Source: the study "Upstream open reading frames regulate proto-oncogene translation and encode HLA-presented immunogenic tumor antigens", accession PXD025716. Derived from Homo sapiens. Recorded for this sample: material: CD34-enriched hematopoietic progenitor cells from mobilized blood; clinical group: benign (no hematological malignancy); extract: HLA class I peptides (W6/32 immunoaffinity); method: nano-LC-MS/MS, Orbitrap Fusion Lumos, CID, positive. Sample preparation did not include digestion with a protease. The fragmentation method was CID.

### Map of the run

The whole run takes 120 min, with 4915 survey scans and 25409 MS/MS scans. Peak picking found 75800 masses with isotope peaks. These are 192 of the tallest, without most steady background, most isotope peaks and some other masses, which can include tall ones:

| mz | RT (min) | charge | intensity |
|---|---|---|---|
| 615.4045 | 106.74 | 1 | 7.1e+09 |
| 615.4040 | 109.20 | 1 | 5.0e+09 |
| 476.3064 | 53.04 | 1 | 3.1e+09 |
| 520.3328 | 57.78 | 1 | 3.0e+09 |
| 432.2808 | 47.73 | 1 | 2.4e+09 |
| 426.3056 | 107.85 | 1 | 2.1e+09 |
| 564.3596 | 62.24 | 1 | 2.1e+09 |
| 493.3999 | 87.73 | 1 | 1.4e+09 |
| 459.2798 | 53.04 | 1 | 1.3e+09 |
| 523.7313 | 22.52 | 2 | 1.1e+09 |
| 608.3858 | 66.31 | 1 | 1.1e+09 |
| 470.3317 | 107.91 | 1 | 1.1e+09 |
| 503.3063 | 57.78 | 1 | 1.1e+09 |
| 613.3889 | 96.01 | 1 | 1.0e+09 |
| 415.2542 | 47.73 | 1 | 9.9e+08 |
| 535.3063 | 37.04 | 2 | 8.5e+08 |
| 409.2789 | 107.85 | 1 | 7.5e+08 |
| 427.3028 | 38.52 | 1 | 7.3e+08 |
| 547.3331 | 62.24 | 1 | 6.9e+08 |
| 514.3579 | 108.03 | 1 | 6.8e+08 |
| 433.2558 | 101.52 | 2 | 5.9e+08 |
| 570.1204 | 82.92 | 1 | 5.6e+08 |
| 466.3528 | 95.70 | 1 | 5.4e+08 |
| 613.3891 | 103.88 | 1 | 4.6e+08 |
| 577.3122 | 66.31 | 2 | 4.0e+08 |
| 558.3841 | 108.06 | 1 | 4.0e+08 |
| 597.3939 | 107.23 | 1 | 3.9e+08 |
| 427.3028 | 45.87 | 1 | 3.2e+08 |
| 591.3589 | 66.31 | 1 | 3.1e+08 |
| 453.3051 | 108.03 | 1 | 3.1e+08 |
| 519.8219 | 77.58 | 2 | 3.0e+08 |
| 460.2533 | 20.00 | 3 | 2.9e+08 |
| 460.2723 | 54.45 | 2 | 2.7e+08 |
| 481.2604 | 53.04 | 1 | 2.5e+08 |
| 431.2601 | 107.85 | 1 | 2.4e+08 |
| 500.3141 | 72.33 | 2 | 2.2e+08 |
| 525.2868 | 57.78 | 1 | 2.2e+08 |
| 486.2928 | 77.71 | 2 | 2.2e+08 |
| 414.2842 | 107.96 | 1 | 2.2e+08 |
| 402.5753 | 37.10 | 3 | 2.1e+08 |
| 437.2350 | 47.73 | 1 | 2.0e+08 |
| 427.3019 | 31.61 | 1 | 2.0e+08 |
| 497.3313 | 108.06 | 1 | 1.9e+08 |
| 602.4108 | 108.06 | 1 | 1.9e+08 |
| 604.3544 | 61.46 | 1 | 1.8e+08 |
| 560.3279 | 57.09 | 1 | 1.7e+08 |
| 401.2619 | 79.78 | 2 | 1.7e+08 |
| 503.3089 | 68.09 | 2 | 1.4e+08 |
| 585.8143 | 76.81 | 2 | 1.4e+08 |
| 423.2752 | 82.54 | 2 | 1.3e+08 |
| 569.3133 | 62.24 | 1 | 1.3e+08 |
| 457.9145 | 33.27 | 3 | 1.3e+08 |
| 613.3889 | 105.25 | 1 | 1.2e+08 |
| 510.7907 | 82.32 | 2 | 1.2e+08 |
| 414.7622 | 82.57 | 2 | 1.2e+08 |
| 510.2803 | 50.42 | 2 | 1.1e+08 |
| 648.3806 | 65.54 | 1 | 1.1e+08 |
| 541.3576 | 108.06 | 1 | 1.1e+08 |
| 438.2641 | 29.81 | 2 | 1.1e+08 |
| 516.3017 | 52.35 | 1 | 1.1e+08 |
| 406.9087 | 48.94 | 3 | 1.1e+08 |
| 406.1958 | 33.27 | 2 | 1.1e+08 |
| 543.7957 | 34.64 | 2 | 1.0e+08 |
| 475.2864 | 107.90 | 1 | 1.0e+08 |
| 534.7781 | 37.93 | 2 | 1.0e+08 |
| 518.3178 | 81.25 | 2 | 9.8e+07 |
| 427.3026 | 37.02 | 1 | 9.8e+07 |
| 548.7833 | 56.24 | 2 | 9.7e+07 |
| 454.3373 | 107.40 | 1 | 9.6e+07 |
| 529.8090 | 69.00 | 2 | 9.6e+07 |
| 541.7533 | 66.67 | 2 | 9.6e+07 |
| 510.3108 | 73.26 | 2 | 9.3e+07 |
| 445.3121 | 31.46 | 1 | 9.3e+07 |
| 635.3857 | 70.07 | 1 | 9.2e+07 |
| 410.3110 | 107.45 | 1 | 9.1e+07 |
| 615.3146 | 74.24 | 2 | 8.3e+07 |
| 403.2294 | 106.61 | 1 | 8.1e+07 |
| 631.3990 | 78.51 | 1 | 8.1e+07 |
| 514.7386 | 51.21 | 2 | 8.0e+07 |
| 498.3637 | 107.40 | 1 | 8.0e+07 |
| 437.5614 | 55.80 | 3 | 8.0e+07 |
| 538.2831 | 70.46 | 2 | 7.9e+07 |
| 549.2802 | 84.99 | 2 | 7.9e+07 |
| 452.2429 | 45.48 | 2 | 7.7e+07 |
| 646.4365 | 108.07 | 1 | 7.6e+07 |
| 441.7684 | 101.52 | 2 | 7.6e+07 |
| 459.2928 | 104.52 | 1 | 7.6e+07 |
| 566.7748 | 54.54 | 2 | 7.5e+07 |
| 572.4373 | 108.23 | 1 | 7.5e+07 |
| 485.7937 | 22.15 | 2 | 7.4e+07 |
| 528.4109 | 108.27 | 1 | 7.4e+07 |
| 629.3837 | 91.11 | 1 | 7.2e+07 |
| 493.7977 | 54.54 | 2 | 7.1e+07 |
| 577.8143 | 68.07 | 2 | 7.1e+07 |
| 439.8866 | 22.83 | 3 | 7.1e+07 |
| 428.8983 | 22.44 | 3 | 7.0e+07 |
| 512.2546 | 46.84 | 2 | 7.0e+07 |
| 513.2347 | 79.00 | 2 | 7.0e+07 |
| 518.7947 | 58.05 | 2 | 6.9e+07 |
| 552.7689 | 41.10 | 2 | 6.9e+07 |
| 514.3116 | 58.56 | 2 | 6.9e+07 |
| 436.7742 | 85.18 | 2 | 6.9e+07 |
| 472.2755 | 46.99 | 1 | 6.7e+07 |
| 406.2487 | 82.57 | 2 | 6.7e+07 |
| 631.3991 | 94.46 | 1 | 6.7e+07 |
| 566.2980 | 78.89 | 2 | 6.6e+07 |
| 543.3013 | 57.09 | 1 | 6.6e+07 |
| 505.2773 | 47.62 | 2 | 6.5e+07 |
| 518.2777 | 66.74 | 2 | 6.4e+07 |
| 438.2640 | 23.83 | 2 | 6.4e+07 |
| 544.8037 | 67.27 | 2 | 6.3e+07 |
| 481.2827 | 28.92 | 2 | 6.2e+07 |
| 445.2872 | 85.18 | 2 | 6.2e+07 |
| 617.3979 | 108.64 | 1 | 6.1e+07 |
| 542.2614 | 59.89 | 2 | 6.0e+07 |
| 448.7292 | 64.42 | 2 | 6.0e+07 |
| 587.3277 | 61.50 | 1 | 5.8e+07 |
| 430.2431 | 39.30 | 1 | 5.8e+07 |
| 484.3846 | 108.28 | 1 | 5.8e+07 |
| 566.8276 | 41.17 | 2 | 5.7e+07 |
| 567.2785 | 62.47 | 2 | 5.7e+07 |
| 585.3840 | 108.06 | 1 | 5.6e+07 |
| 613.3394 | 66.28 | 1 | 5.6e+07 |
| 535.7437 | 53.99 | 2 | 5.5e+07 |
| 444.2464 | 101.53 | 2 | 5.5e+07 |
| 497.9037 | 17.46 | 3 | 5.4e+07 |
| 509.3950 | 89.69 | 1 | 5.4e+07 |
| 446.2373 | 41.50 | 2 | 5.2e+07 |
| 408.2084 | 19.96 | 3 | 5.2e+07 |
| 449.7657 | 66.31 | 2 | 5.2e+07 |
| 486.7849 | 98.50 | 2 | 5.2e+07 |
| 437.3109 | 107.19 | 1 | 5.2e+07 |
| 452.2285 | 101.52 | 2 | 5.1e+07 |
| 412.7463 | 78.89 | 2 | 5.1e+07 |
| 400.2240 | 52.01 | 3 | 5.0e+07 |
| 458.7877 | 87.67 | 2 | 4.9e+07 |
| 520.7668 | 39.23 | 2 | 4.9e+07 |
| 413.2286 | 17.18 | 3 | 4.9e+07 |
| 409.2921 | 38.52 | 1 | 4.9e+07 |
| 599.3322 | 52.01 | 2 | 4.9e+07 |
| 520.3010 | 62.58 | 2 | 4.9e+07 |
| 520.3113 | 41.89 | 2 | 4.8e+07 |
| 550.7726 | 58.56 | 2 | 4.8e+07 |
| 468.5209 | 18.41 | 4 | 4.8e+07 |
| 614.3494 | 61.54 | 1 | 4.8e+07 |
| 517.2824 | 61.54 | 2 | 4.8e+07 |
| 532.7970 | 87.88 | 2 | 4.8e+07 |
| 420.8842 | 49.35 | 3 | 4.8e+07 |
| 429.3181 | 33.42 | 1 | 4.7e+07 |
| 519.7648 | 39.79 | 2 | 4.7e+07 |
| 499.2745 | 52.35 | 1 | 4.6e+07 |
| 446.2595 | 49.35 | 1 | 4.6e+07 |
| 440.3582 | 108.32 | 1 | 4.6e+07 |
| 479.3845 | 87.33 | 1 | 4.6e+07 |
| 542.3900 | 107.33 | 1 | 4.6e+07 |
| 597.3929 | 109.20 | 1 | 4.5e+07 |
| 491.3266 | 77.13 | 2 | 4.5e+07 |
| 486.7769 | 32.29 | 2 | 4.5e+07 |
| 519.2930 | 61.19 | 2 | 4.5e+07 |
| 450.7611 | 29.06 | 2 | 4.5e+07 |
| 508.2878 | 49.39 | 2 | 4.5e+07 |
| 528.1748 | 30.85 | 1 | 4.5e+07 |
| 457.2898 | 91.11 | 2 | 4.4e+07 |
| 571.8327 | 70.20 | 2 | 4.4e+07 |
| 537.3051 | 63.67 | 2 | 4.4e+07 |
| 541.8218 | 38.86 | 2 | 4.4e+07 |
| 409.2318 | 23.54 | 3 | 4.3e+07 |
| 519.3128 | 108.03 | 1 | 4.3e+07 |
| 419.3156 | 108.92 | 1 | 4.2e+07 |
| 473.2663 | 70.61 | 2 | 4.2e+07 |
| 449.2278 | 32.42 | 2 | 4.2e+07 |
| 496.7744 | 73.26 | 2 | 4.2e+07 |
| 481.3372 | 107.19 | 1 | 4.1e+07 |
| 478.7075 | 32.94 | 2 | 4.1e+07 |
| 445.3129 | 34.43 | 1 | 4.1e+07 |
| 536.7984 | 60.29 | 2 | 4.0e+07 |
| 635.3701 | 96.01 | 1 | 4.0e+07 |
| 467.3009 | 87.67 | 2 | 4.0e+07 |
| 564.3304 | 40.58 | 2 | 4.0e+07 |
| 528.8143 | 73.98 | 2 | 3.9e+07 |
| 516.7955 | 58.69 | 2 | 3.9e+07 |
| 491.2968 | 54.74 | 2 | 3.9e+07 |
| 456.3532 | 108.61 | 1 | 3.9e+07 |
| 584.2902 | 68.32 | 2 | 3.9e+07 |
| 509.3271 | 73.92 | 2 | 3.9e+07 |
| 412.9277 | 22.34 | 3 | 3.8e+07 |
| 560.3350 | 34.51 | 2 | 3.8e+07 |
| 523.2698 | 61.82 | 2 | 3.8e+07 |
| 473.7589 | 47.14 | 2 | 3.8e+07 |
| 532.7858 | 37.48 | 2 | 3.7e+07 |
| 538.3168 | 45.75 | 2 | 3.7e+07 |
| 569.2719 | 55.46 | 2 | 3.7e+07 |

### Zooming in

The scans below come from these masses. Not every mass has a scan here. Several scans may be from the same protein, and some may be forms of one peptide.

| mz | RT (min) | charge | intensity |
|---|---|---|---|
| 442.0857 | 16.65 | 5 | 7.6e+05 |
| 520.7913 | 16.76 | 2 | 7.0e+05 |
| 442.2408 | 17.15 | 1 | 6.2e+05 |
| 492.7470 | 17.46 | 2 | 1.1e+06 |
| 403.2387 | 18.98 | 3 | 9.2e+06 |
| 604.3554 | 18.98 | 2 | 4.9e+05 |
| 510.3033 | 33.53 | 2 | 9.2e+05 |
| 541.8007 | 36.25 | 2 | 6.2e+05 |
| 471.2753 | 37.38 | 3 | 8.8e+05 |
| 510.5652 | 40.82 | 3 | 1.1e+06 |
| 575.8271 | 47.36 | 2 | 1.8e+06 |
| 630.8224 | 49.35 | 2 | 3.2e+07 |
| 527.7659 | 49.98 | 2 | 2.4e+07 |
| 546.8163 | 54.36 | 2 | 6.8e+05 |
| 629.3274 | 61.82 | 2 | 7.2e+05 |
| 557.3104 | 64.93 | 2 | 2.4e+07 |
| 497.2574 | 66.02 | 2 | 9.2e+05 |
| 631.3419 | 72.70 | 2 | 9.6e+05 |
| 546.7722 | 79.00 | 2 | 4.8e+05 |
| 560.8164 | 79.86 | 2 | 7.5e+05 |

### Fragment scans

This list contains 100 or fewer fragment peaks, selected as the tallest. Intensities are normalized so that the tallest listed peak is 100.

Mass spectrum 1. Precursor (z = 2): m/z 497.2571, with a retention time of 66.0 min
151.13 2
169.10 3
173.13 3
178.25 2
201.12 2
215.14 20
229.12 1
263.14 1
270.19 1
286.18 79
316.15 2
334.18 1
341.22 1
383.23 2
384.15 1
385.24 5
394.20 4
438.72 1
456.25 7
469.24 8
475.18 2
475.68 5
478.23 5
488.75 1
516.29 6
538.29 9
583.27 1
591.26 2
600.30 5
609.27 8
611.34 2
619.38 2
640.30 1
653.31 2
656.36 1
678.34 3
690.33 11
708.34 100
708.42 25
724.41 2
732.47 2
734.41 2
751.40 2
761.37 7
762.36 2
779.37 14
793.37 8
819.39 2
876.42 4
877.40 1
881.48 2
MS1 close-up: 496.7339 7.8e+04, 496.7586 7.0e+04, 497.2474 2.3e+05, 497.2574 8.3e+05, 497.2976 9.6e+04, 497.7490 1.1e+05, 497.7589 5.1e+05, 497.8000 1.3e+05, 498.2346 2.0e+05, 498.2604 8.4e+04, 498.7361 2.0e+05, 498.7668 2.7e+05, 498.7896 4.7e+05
Candidate peptides:
  SINYMVAPV (prob. 99%)
Protein: Syntenin-1 (SDCBP, O00560)
Peak labels: 708.34 b6 | 286.18 y3 | 215.14 y2 | 779.37 b7 | 690.33 b6-18 | 609.27 b5 | 761.37 b7-18 | 516.29 y5 | 478.23 b4 | 385.24 y4 | 876.42 b8 | 173.13 a2 | 169.10 int(AP) | 591.26 b5-18 | 201.12 b2 | 488.75 parent-17(2+)

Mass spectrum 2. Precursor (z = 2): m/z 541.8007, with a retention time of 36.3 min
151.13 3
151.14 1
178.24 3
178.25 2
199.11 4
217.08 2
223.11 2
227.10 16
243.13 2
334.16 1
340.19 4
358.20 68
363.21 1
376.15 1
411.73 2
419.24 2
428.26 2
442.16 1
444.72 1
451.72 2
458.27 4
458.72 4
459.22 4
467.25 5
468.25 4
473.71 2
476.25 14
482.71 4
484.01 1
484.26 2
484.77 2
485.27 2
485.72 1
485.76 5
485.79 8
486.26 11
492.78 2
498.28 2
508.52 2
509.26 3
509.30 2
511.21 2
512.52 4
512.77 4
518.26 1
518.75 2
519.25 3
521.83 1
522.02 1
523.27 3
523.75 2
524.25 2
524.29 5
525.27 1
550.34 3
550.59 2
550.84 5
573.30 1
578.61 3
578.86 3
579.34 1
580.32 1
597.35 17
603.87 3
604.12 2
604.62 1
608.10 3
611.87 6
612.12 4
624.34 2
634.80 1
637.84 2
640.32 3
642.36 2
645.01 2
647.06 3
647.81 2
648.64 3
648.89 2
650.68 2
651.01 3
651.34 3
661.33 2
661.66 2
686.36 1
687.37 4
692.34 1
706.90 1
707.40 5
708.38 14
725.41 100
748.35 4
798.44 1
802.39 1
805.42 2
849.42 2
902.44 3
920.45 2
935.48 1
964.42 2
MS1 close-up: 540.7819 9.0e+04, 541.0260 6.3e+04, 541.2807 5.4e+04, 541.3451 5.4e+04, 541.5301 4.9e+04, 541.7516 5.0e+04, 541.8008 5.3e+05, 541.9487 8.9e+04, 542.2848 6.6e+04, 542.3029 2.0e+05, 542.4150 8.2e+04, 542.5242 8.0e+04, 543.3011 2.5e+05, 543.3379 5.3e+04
Candidate peptides:
  QRVNVQPEL (prob. 99%)
Protein: Geranylgeranyl transferase type-2 subunit beta (RABGGTB, P53611)
Peak labels: 725.41 b6 | 358.20 y3 | 597.35 b5 | 227.10 int(PE) | 476.25 b8(2+) | 708.38 b6-17 | 486.26 y4 | 707.40 b6-18 | 467.25 b8-18(2+) | 468.25 y4-18 | 340.19 y3-18 | 199.11 int(PE-28) | 243.13 y2-18 | 411.73 b7(2+) | 498.28 b4 | 580.32 b5-17 | 798.44 y7 | 363.21 b6(2+) | 579.34 b5-18

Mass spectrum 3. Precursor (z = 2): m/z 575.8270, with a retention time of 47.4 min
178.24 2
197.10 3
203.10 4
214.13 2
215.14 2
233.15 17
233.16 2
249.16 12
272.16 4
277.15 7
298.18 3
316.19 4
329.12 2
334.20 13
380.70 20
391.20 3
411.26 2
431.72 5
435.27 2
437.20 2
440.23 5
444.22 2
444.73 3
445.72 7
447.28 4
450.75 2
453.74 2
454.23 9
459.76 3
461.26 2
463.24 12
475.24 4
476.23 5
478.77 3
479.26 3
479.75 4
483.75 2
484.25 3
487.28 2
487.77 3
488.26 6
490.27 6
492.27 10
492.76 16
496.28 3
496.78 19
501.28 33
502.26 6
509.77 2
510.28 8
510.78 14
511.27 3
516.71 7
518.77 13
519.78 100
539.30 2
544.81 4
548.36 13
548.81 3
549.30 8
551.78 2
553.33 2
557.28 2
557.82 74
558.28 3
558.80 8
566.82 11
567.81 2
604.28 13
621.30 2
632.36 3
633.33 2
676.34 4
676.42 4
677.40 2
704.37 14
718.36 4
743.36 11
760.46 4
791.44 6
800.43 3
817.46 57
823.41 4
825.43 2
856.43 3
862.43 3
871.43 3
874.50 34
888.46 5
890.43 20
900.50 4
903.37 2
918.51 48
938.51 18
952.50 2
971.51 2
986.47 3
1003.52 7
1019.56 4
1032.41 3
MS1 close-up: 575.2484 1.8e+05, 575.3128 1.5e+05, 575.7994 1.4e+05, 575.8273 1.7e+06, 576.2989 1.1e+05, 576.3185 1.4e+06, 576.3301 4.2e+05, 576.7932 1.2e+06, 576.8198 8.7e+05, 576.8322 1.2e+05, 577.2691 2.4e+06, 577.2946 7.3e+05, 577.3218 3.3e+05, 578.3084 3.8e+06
Candidate peptides:
  YLNKNALTTL (prob. 99%)
Protein: Negative elongation factor A (NELFA, Q9H3P2)
Peak labels: 817.46 b7 | 918.51 b8 | 874.50 y8 | 233.15 y2 | 704.37 b6 | 334.20 y3 | 249.16 a2 | 566.82 parent-18(2+) | 510.28 b9(2+) | 277.15 b2 | 502.26 b4-17 | 900.50 b8-18 | 447.28 y4 | 760.46 y7 | 316.19 y3-18 | 800.43 b7-17 | 459.76 b8(2+) | 632.36 y6 | 391.20 b3 | 450.75 b8-18(2+) | 633.33 b5 | 215.14 y2-18

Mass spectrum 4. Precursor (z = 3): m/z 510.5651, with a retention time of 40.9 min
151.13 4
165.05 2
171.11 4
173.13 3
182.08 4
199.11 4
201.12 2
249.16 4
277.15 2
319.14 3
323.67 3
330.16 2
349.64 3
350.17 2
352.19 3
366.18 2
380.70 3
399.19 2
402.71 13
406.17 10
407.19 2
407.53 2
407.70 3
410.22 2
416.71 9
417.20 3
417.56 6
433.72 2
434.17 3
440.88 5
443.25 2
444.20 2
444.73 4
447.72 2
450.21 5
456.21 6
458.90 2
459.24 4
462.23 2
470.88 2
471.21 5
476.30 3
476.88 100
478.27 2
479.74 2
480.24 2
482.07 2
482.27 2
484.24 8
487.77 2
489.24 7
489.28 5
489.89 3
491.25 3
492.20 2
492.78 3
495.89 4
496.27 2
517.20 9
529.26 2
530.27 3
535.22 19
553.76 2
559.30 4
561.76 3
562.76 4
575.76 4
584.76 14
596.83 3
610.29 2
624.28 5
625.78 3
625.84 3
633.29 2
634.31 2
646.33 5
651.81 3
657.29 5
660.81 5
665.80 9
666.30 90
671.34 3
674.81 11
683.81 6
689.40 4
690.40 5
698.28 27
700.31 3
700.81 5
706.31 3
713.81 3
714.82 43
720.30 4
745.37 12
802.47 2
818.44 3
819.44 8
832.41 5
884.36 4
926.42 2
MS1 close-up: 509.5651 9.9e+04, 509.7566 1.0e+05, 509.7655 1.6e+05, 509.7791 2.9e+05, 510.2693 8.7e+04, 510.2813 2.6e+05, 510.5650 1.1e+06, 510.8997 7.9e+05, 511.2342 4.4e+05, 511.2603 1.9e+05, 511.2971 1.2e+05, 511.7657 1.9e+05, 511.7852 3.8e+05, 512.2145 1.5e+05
Candidate peptides:
  TPYRQWYESHY (prob. 99%)
Protein: Small ribosomal subunit protein eS8 (RPS8, P62241)
Peak labels: 476.88 y10(3+) | 666.30 y9(2+) | 714.82 y10(2+) | 698.28 y5 | 535.22 y4 | 584.76 y8(2+) | 674.81 b10(2+) | 406.17 y3 | 665.80 b10-18(2+) | 416.71 b6(2+) | 517.20 y4-18 | 489.24 b7-18(2+) | 646.33 b5 | 832.41 b6 | 657.29 y9-18(2+) | 562.76 b8(2+) | 182.08 y1 | 199.11 b2 | 575.76 y8-18(2+) | 884.36 y6 | 171.11 a2 | 319.14 y2 | 706.31 y10-17(2+) | 407.70 b6-18(2+) | 349.64 y5(2+) | 323.67 b5(2+) | 634.31 int(YRQW) | 553.76 b8-18(2+)
Likely co-fragmented peptide: SLESINSRL (2+), giving 201.12 b2 | 330.16 b3 | 417.20 b4 | 489.28 y4 | 689.40 y6 | 818.44 y7

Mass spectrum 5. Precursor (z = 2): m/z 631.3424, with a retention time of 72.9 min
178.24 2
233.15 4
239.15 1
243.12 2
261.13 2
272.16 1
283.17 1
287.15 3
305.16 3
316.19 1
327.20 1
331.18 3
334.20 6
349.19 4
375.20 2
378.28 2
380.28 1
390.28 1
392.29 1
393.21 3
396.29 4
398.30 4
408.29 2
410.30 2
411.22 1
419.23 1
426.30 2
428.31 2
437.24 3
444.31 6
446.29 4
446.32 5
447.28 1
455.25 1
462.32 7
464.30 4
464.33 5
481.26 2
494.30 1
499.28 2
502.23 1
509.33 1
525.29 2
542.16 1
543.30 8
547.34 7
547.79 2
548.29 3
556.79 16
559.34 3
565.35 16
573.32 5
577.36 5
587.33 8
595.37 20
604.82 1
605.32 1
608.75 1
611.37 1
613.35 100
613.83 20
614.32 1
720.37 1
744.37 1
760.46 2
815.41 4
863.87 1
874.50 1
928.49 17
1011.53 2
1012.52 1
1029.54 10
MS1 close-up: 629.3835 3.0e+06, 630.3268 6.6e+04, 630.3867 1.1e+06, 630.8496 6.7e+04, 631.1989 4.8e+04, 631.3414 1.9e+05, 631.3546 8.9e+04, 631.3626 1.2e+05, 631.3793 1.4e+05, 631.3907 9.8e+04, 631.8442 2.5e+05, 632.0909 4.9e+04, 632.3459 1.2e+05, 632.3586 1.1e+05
Against scan 3, this peptide measures about 111.03 Da heavier. Recurring here: scan 3's y2, y3, y4, y7 and y8. Moved by the same mass: scan 3's b3 to 502.23 (b4 here), b5 to 744.37 (b6 here), b6 to 815.41 (b7 here), b7 to 928.49 (b8 here), b8 to 1029.54 (b9 here).
Candidate peptides:
  [-17.0265]-QYLNKNALTTL (prob. 99%)
Protein: Negative elongation factor A (NELFA, Q9H3P2)
Peak labels: 928.49 b8 | 556.79 b10-18(2+) | 1029.54 b9 | 334.20 y3 | 815.41 b7 | 233.15 y2 | 760.46 y7 | 1011.53 b9-18 | 447.28 y4 | 316.19 y3-18 | 494.30 y9(2+) | 744.37 b6 | 874.50 y8 | 502.23 b4 | 1012.52 b9-17

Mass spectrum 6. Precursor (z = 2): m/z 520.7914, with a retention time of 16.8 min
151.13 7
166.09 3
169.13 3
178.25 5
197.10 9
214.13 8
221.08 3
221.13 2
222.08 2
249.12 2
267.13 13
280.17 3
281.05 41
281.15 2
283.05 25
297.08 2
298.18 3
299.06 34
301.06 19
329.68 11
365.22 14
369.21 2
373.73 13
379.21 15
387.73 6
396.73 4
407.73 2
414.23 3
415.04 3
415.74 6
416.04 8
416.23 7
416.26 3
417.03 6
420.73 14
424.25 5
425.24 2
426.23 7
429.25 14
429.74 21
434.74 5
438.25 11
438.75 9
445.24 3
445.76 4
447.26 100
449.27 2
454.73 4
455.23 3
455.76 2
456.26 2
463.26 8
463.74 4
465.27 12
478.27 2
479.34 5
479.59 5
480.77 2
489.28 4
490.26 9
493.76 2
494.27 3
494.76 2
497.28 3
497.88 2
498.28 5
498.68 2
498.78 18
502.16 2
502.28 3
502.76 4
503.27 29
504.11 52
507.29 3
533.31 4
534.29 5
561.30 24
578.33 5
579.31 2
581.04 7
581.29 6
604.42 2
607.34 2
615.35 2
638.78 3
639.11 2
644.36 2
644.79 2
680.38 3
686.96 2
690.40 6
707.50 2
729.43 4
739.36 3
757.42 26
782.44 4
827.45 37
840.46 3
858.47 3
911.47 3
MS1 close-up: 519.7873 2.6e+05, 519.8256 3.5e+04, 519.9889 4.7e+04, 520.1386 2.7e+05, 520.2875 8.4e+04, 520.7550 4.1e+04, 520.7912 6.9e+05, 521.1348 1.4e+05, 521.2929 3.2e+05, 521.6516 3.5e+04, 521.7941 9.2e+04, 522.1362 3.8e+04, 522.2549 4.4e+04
Candidate peptides:
  GRHRAPVTF (prob. 99%)
Protein: E3 ubiquitin-protein ligase RLIM (RLIM, Q9NVW2)
Peak labels: 827.45 y7 | 757.42 b7-17 | 561.30 b5-17 | 429.74 b8-17(2+) | 379.21 b7-17(2+) | 429.25 b8-18(2+) | 267.13 y2 | 438.25 b8(2+) | 329.68 b6-17(2+) | 197.10 b2-17 | 490.26 b4-17 | 463.26 y4 | 214.13 b2 | 690.40 y6 | 387.73 b7(2+) | 534.29 y5 | 578.33 b5 | 489.28 b4-18 | 280.17 int(PVT-18) | 445.24 y4-18 | 414.23 y7(2+) | 298.18 int(PVT) | 858.47 b8-17 | 507.29 b4 | 166.09 y1 | 249.12 y2-18 | 369.21 int(APVT) | 281.15 b5-17(2+)

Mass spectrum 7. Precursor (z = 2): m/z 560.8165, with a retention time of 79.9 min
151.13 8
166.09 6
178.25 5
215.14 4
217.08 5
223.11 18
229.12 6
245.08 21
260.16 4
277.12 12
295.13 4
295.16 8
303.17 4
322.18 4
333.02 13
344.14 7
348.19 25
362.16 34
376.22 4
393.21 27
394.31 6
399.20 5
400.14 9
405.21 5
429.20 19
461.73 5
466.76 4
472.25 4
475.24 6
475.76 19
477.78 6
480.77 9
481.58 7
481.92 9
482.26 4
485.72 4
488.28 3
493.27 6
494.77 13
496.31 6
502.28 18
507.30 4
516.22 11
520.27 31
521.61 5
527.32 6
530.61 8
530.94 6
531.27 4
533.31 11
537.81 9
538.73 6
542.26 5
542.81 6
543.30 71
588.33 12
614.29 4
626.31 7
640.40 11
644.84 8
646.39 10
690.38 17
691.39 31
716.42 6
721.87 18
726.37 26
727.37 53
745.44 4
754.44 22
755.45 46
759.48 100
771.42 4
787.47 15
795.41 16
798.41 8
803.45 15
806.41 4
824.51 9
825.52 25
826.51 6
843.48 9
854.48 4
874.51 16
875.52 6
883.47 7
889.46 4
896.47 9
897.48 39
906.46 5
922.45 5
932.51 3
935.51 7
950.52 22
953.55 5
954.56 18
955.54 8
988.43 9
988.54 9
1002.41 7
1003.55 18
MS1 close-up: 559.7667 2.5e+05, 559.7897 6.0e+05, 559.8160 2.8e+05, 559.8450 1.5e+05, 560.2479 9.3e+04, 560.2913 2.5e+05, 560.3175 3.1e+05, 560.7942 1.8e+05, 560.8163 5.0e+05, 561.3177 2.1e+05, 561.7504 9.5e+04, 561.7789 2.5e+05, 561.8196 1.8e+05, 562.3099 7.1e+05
Candidate peptides:
  GLFSKILDEV (prob. 99%)
Protein: DENN domain-containing protein 2D (DENND2D, Q9H6A0)
Peak labels: 759.48 b7 | 362.16 y3 | 348.19 int(LFS) | 950.52 y8 | 475.76 y8(2+) | 1003.55 b9 | 502.28 b9(2+) | 874.51 b8 | 803.45 y7 | 588.33 y5 | 533.31 b5 | 646.39 b6 | 344.14 y3-18 | 716.42 y6 | 475.24 y4 | 229.12 y2-18 | 493.27 b9-18(2+) | 405.21 b4 | 466.76 y8-18(2+) | 932.51 y8-18
Likely co-fragmented peptide: AELDPSIAVGF (2+), giving 166.09 y1 | 223.11 y2 | 322.18 y3 | 393.21 y4 | 429.20 b4 | 690.38 y7 | 726.37 b7 | 896.47 b9

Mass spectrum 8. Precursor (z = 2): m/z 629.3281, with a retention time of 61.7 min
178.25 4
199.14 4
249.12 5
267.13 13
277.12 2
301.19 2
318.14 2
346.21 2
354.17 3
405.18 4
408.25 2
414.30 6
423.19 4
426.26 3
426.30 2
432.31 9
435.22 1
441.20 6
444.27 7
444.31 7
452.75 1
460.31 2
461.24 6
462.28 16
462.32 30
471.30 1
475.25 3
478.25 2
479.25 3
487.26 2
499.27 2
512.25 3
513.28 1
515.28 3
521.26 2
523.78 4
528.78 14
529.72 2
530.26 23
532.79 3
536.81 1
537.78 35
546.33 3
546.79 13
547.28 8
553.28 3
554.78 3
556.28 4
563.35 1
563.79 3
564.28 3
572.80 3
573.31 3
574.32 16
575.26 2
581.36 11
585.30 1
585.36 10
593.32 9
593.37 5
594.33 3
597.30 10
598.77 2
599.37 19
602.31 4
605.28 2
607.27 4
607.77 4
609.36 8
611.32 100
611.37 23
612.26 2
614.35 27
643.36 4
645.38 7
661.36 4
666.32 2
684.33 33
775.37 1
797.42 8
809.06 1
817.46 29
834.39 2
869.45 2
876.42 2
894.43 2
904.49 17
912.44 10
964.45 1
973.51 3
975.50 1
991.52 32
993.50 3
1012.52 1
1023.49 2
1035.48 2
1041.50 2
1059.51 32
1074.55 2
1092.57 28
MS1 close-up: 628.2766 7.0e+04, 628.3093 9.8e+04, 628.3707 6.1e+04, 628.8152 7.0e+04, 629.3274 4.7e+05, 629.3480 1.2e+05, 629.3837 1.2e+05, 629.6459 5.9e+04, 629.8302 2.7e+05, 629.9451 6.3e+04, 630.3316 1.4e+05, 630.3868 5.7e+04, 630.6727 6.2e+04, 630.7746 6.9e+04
Candidate peptides:
  VVFDISRSSTF (prob. 99%)
Protein: Ras-related protein Rab-32 (RAB32, Q13637)
Peak labels: 537.78 b10-18(2+) | 684.33 y6 | 991.52 b9 | 1059.51 y9 | 817.46 b7 | 1092.57 b10 | 530.26 y9(2+) | 904.49 b8 | 574.32 b5 | 267.13 y2 | 546.79 b10(2+) | 912.44 y8 | 597.30 y5 | 797.42 y7 | 441.20 y4 | 461.24 b4 | 249.12 y2-18 | 661.36 b6 | 423.19 y4-18 | 199.14 b2 | 973.51 b9-18 | 475.25 int(VFDI) | 546.33 a5 | 354.17 y3 | 521.26 y9-18(2+) | 346.21 b3 | 1041.50 y9-18 | 487.26 b9-18(2+) | 666.32 y6-18 | 894.43 y8-18 | 1074.55 b10-18 | 452.75 b8(2+)

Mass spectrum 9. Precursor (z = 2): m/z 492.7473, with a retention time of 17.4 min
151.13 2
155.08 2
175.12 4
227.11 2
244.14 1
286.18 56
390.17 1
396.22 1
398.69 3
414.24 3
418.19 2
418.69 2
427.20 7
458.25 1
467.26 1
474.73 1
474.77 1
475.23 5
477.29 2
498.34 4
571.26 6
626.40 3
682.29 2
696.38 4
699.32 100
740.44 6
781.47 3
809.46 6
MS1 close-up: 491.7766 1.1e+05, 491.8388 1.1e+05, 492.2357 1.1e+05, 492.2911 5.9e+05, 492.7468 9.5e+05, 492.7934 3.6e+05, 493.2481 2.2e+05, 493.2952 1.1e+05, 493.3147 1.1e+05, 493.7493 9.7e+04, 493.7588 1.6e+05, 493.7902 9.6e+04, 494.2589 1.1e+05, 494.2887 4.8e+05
Candidate peptides:
  GRNNEQPGL (prob. 99%)
Protein: Ubiquitin carboxyl-terminal hydrolase 15 (USP15, Q9Y4E8)
Peak labels: 699.32 b6 | 286.18 y3 | 427.20 b8(2+) | 571.26 b5 | 398.69 b7(2+) | 414.24 y4 | 155.08 int(PG) | 682.29 b6-17 | 418.19 b8-18(2+) | 418.69 b8-17(2+) | 390.17 b7-17(2+) | 396.22 y4-18
Likely co-fragmented peptide: SRNGAPLLR (2+), giving 175.12 y1 | 244.14 b2 | 498.34 y4 | 626.40 y6 | 696.38 b7 | 740.44 y7 | 809.46 b8

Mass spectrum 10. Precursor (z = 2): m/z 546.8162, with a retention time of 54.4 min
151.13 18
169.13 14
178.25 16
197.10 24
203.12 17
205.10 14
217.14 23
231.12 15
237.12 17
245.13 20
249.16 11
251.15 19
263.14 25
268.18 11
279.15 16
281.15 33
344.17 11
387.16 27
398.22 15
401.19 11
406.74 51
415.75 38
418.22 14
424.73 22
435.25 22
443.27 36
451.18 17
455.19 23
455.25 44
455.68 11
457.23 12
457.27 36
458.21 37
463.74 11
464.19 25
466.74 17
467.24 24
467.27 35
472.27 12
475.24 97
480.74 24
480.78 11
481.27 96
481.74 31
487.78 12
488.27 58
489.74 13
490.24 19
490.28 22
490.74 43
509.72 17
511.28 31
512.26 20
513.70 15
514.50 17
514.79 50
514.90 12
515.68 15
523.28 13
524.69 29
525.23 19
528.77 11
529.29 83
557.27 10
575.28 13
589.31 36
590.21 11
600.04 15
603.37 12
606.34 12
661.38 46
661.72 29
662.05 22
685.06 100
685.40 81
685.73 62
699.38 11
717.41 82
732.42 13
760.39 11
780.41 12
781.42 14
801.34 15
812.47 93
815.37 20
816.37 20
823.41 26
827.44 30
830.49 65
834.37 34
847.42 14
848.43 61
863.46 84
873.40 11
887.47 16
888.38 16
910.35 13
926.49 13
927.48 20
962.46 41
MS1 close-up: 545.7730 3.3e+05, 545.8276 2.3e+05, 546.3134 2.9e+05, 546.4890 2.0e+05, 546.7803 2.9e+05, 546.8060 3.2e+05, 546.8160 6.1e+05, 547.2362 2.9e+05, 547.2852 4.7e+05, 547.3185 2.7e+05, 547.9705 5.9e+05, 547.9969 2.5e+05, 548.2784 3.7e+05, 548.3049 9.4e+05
Candidate peptides:
  FRDGLKLML (prob. 65%)
Protein: Alpha-actinin-4 (ACTN4, O43707) (or a close relative), if the peptide is right
Peak labels: 481.27 b8(2+) | 717.41 b6 | 830.49 b7 | 406.74 b7-18(2+) | 415.75 b7(2+) | 458.21 b4-18 | 589.31 b5 | 263.14 y2 | 245.13 y2-18 | 472.27 b8-18(2+) | 401.19 b3-18

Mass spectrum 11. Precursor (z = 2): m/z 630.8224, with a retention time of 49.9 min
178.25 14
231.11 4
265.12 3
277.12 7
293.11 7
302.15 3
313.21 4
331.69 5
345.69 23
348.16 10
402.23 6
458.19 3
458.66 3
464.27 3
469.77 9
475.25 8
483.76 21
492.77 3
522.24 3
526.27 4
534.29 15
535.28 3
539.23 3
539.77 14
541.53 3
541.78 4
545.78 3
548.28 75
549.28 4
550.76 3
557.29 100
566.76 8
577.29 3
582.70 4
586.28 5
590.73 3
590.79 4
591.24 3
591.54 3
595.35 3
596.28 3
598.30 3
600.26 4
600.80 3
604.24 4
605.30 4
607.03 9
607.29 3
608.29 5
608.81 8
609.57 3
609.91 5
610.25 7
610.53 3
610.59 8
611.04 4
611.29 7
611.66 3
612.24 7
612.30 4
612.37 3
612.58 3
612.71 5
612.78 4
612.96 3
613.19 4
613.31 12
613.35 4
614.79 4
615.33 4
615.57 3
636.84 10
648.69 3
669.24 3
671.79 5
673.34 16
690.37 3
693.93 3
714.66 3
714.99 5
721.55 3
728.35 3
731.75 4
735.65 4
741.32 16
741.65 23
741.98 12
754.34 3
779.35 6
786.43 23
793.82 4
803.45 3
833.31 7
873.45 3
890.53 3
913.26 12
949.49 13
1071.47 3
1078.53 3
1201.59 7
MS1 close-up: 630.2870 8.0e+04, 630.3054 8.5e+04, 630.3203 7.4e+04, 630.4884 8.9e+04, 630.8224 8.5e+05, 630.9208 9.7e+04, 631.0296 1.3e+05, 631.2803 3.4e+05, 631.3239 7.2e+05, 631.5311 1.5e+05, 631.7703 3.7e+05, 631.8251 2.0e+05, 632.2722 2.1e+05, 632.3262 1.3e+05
Candidate peptides: not identified

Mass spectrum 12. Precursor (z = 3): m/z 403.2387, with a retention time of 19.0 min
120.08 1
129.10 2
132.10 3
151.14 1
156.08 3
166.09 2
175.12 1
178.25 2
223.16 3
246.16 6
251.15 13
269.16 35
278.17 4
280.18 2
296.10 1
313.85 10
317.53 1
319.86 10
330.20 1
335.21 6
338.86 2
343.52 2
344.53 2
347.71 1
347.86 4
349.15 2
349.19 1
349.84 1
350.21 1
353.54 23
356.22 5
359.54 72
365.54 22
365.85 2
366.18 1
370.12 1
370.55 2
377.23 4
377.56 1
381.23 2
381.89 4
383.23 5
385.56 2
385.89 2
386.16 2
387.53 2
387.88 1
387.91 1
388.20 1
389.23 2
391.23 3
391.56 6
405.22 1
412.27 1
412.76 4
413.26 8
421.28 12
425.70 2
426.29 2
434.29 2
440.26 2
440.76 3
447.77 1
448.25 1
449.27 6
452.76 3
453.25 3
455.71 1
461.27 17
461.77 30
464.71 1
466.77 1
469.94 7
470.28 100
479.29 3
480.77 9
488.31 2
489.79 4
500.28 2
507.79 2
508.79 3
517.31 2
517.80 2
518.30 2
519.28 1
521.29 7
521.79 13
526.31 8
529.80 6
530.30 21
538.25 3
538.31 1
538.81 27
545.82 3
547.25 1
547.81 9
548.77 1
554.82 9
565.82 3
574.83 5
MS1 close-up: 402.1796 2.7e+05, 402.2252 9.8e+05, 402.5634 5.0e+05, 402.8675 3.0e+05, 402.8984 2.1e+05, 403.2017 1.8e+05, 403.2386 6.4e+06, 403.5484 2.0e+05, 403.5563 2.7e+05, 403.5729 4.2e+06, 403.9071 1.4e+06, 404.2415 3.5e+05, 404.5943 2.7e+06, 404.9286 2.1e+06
Candidate peptides:
  RRLERLDHL (prob. 99%)
Protein: Alpha-actinin-4 (ACTN4, O43707) (or a close relative)
Peak labels: 470.28 b7(2+) | 269.16 y2 | 461.77 b7-17(2+) | 538.81 b8(2+) | 530.30 b8-17(2+) | 461.27 b7-18(2+) | 251.15 y2-18 | 529.80 b8-18(2+) | 356.22 b5(2+) | 278.17 b4(2+) | 412.76 b6(2+) | 132.10 y1 | 426.29 b3 | 448.25 y7(2+) | 538.31 b4-17 | 366.18 y3-18 | 347.71 b5-17(2+)

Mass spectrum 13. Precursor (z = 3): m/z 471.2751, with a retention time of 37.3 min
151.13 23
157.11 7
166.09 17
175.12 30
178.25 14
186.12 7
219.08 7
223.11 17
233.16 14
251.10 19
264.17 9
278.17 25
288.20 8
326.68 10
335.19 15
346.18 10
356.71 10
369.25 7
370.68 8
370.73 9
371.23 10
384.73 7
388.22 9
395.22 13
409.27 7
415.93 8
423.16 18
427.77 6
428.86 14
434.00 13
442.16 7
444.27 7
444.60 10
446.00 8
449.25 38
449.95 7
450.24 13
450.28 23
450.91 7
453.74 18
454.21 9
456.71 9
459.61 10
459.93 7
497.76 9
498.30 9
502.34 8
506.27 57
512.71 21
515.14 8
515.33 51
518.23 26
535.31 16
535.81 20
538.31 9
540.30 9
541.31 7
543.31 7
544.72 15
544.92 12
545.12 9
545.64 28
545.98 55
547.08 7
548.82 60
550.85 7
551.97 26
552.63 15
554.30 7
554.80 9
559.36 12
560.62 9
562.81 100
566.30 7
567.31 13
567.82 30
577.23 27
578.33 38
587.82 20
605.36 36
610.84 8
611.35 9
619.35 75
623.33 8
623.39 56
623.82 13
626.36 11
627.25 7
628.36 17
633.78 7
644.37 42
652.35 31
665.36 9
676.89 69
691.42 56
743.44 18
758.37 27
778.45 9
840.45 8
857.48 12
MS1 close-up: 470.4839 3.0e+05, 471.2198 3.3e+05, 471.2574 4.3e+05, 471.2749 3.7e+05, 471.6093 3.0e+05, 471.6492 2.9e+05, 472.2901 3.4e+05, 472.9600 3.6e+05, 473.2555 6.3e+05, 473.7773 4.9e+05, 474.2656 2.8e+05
Candidate peptides:
  RRLENVENLLR (prob. 99%)
Protein: Zinc finger protein 212 (ZNF212, Q9UDV6) (or a close relative)
Peak labels: 562.81 b9(2+) | 619.35 b10(2+) | 506.27 b8(2+) | 515.33 y4 | 644.37 y5 | 449.25 b7(2+) | 652.35 b5-17 | 175.12 y1 | 278.17 b4(2+) | 743.44 y6 | 628.36 y10(2+) | 335.19 b5(2+) | 857.48 y7 | 626.36 y5-18 | 326.68 b5-17(2+) | 538.31 b4-17 | 498.30 y4-17 | 611.35 b10-17(2+)+i | 497.76 b8-17(2+) | 554.80 b9-17(2+)+i | 610.84 b10-17(2+) | 288.20 y2 | 554.30 b9-17(2+) | 409.27 b3-17 | 157.11 b2(2+) | 384.73 b6(2+)

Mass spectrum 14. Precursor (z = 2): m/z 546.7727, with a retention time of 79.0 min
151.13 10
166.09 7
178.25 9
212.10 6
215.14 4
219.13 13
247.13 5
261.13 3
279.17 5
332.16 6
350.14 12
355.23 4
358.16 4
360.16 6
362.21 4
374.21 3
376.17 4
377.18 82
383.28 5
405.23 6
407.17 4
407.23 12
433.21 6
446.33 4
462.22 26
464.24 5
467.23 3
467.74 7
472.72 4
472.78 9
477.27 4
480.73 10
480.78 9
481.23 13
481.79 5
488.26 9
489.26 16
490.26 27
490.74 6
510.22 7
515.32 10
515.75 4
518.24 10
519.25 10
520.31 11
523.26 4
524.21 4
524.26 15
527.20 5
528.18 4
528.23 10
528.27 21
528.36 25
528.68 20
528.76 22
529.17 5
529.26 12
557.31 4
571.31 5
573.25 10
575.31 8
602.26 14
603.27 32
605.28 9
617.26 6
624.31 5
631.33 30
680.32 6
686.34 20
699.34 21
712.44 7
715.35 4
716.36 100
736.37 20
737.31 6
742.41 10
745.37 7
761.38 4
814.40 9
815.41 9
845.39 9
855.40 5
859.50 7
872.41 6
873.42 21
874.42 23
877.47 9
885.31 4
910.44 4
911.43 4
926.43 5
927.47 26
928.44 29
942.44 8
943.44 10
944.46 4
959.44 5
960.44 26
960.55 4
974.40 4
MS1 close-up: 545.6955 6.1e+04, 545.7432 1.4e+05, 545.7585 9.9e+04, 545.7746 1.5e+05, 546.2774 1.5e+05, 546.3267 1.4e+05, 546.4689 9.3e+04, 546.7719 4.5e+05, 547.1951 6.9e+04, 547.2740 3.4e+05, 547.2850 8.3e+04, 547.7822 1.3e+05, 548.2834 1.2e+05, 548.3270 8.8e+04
Candidate peptides:
  M[+15.9949]LAWINESL (prob. 90%)
Protein: Microtubule-associated protein RP/EB family member 1 (MAPRE1, Q15691)
Peak labels: 631.33 b5 | 462.22 y4 | 874.42 b7 | 219.13 y2 | 943.44 b8-18 | 518.24 b4 | 575.31 y5 | 745.37 b6 | 332.16 b3 | 761.38 y6 | 261.13 b2

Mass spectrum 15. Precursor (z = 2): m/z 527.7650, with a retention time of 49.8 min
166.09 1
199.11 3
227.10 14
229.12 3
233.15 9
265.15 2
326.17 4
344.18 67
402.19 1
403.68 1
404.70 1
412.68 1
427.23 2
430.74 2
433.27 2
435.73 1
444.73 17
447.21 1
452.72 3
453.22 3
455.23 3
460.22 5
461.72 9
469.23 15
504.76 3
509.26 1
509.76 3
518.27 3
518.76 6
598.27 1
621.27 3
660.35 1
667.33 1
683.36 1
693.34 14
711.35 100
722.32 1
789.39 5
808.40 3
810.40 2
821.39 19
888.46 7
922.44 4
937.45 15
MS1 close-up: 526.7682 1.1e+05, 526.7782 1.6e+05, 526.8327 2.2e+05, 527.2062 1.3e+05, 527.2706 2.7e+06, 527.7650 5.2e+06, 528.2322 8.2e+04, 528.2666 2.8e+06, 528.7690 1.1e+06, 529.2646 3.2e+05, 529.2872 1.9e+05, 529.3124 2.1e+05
Candidate peptides:
  LMDHTIPEV (prob. 99%)
Protein: Syntenin-1 (SDCBP, O00560)
Peak labels: 711.35 b6 | 344.18 y3 | 469.23 b8(2+) | 937.45 b8 | 693.34 b6-18 | 227.10 int(PE) | 518.76 parent-18(2+) | 460.22 b8-18(2+) | 326.17 y3-18 | 808.40 b7 | 199.11 int(PE-28) | 229.12 y2-18 | 810.40 y7 | 598.27 b5 | 404.70 b7(2+) | 683.36 a6

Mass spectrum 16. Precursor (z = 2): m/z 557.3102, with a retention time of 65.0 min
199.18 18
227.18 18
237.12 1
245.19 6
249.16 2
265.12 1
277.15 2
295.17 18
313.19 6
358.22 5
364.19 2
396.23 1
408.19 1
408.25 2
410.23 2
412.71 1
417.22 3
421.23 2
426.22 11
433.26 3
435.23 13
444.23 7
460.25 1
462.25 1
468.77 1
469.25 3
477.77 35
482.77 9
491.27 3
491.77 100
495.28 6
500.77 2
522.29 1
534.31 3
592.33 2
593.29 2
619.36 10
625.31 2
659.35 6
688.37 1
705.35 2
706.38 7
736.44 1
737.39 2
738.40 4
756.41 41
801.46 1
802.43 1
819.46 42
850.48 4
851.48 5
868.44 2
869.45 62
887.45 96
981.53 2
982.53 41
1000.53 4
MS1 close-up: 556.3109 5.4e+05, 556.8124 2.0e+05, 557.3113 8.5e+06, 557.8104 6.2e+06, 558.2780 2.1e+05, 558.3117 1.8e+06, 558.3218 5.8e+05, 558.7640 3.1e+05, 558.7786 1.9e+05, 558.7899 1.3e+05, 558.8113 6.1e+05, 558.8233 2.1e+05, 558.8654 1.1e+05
Candidate peptides:
  IIMPHNIYL (prob. 99%)
Protein: Natural resistance-associated macrophage protein 1 (SLC11A1, P49279)
Peak labels: 887.45 y7 | 819.46 b7 | 756.41 y6 | 982.53 b8 | 227.18 b2 | 199.18 a2 | 295.17 y2 | 444.23 y7(2+) | 659.35 y5 | 358.22 b3 | 1000.53 y8 | 277.15 y2-18 | 408.25 y3 | 592.33 b5 | 410.23 b7(2+) | 625.31 int(PHNIY) | 500.77 y8(2+) | 462.25 int(PHNI) | 802.43 b7-17 | 522.29 y4

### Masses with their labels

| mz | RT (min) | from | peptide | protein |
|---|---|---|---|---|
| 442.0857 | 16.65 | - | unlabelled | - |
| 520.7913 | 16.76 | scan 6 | GRHRAPVTF | RLIM |
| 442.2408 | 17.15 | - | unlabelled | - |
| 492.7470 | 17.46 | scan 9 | GRNNEQPGL | USP15 |
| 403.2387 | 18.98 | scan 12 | RRLERLDHL | ACTN4 (or a close relative) |
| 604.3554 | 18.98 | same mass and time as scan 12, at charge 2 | RRLERLDHL | ACTN4 (or a close relative) |
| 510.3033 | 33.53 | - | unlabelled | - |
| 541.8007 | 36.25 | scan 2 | QRVNVQPEL | RABGGTB |
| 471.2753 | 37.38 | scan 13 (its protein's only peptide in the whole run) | RRLENVENLLR | ZNF212 (or a close relative) (rests on one peptide) |
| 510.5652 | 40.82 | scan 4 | TPYRQWYESHY | RPS8 |
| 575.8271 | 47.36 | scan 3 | YLNKNALTTL | NELFA |
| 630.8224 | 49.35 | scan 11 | unlabelled | - |
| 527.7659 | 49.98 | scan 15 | LMDHTIPEV | SDCBP |
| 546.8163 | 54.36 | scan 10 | FRDGLKLML (uncertain) | ACTN4 (or a close relative), if the peptide is right |
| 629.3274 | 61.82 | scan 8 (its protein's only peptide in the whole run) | VVFDISRSSTF | RAB32 (rests on one peptide) |
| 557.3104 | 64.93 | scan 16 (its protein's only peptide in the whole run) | IIMPHNIYL | SLC11A1 (rests on one peptide) |
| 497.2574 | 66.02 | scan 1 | SINYMVAPV | SDCBP |
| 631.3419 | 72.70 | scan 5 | [-17.0265]-QYLNKNALTTL | NELFA |
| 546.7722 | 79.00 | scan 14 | M[+15.9949]LAWINESL | MAPRE1 |
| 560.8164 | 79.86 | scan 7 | GLFSKILDEV | DENND2D |

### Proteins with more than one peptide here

- Scans 1 and 15: 2 peptides of Syntenin-1 (SDCBP, O00560). These scans cover residues 88-96 and 290-298 of its 298 residues.
- Scans 3 and 5: 2 peptides of Negative elongation factor A (NELFA, Q9H3P2). These scans cover residues 142-152 of its 528 residues.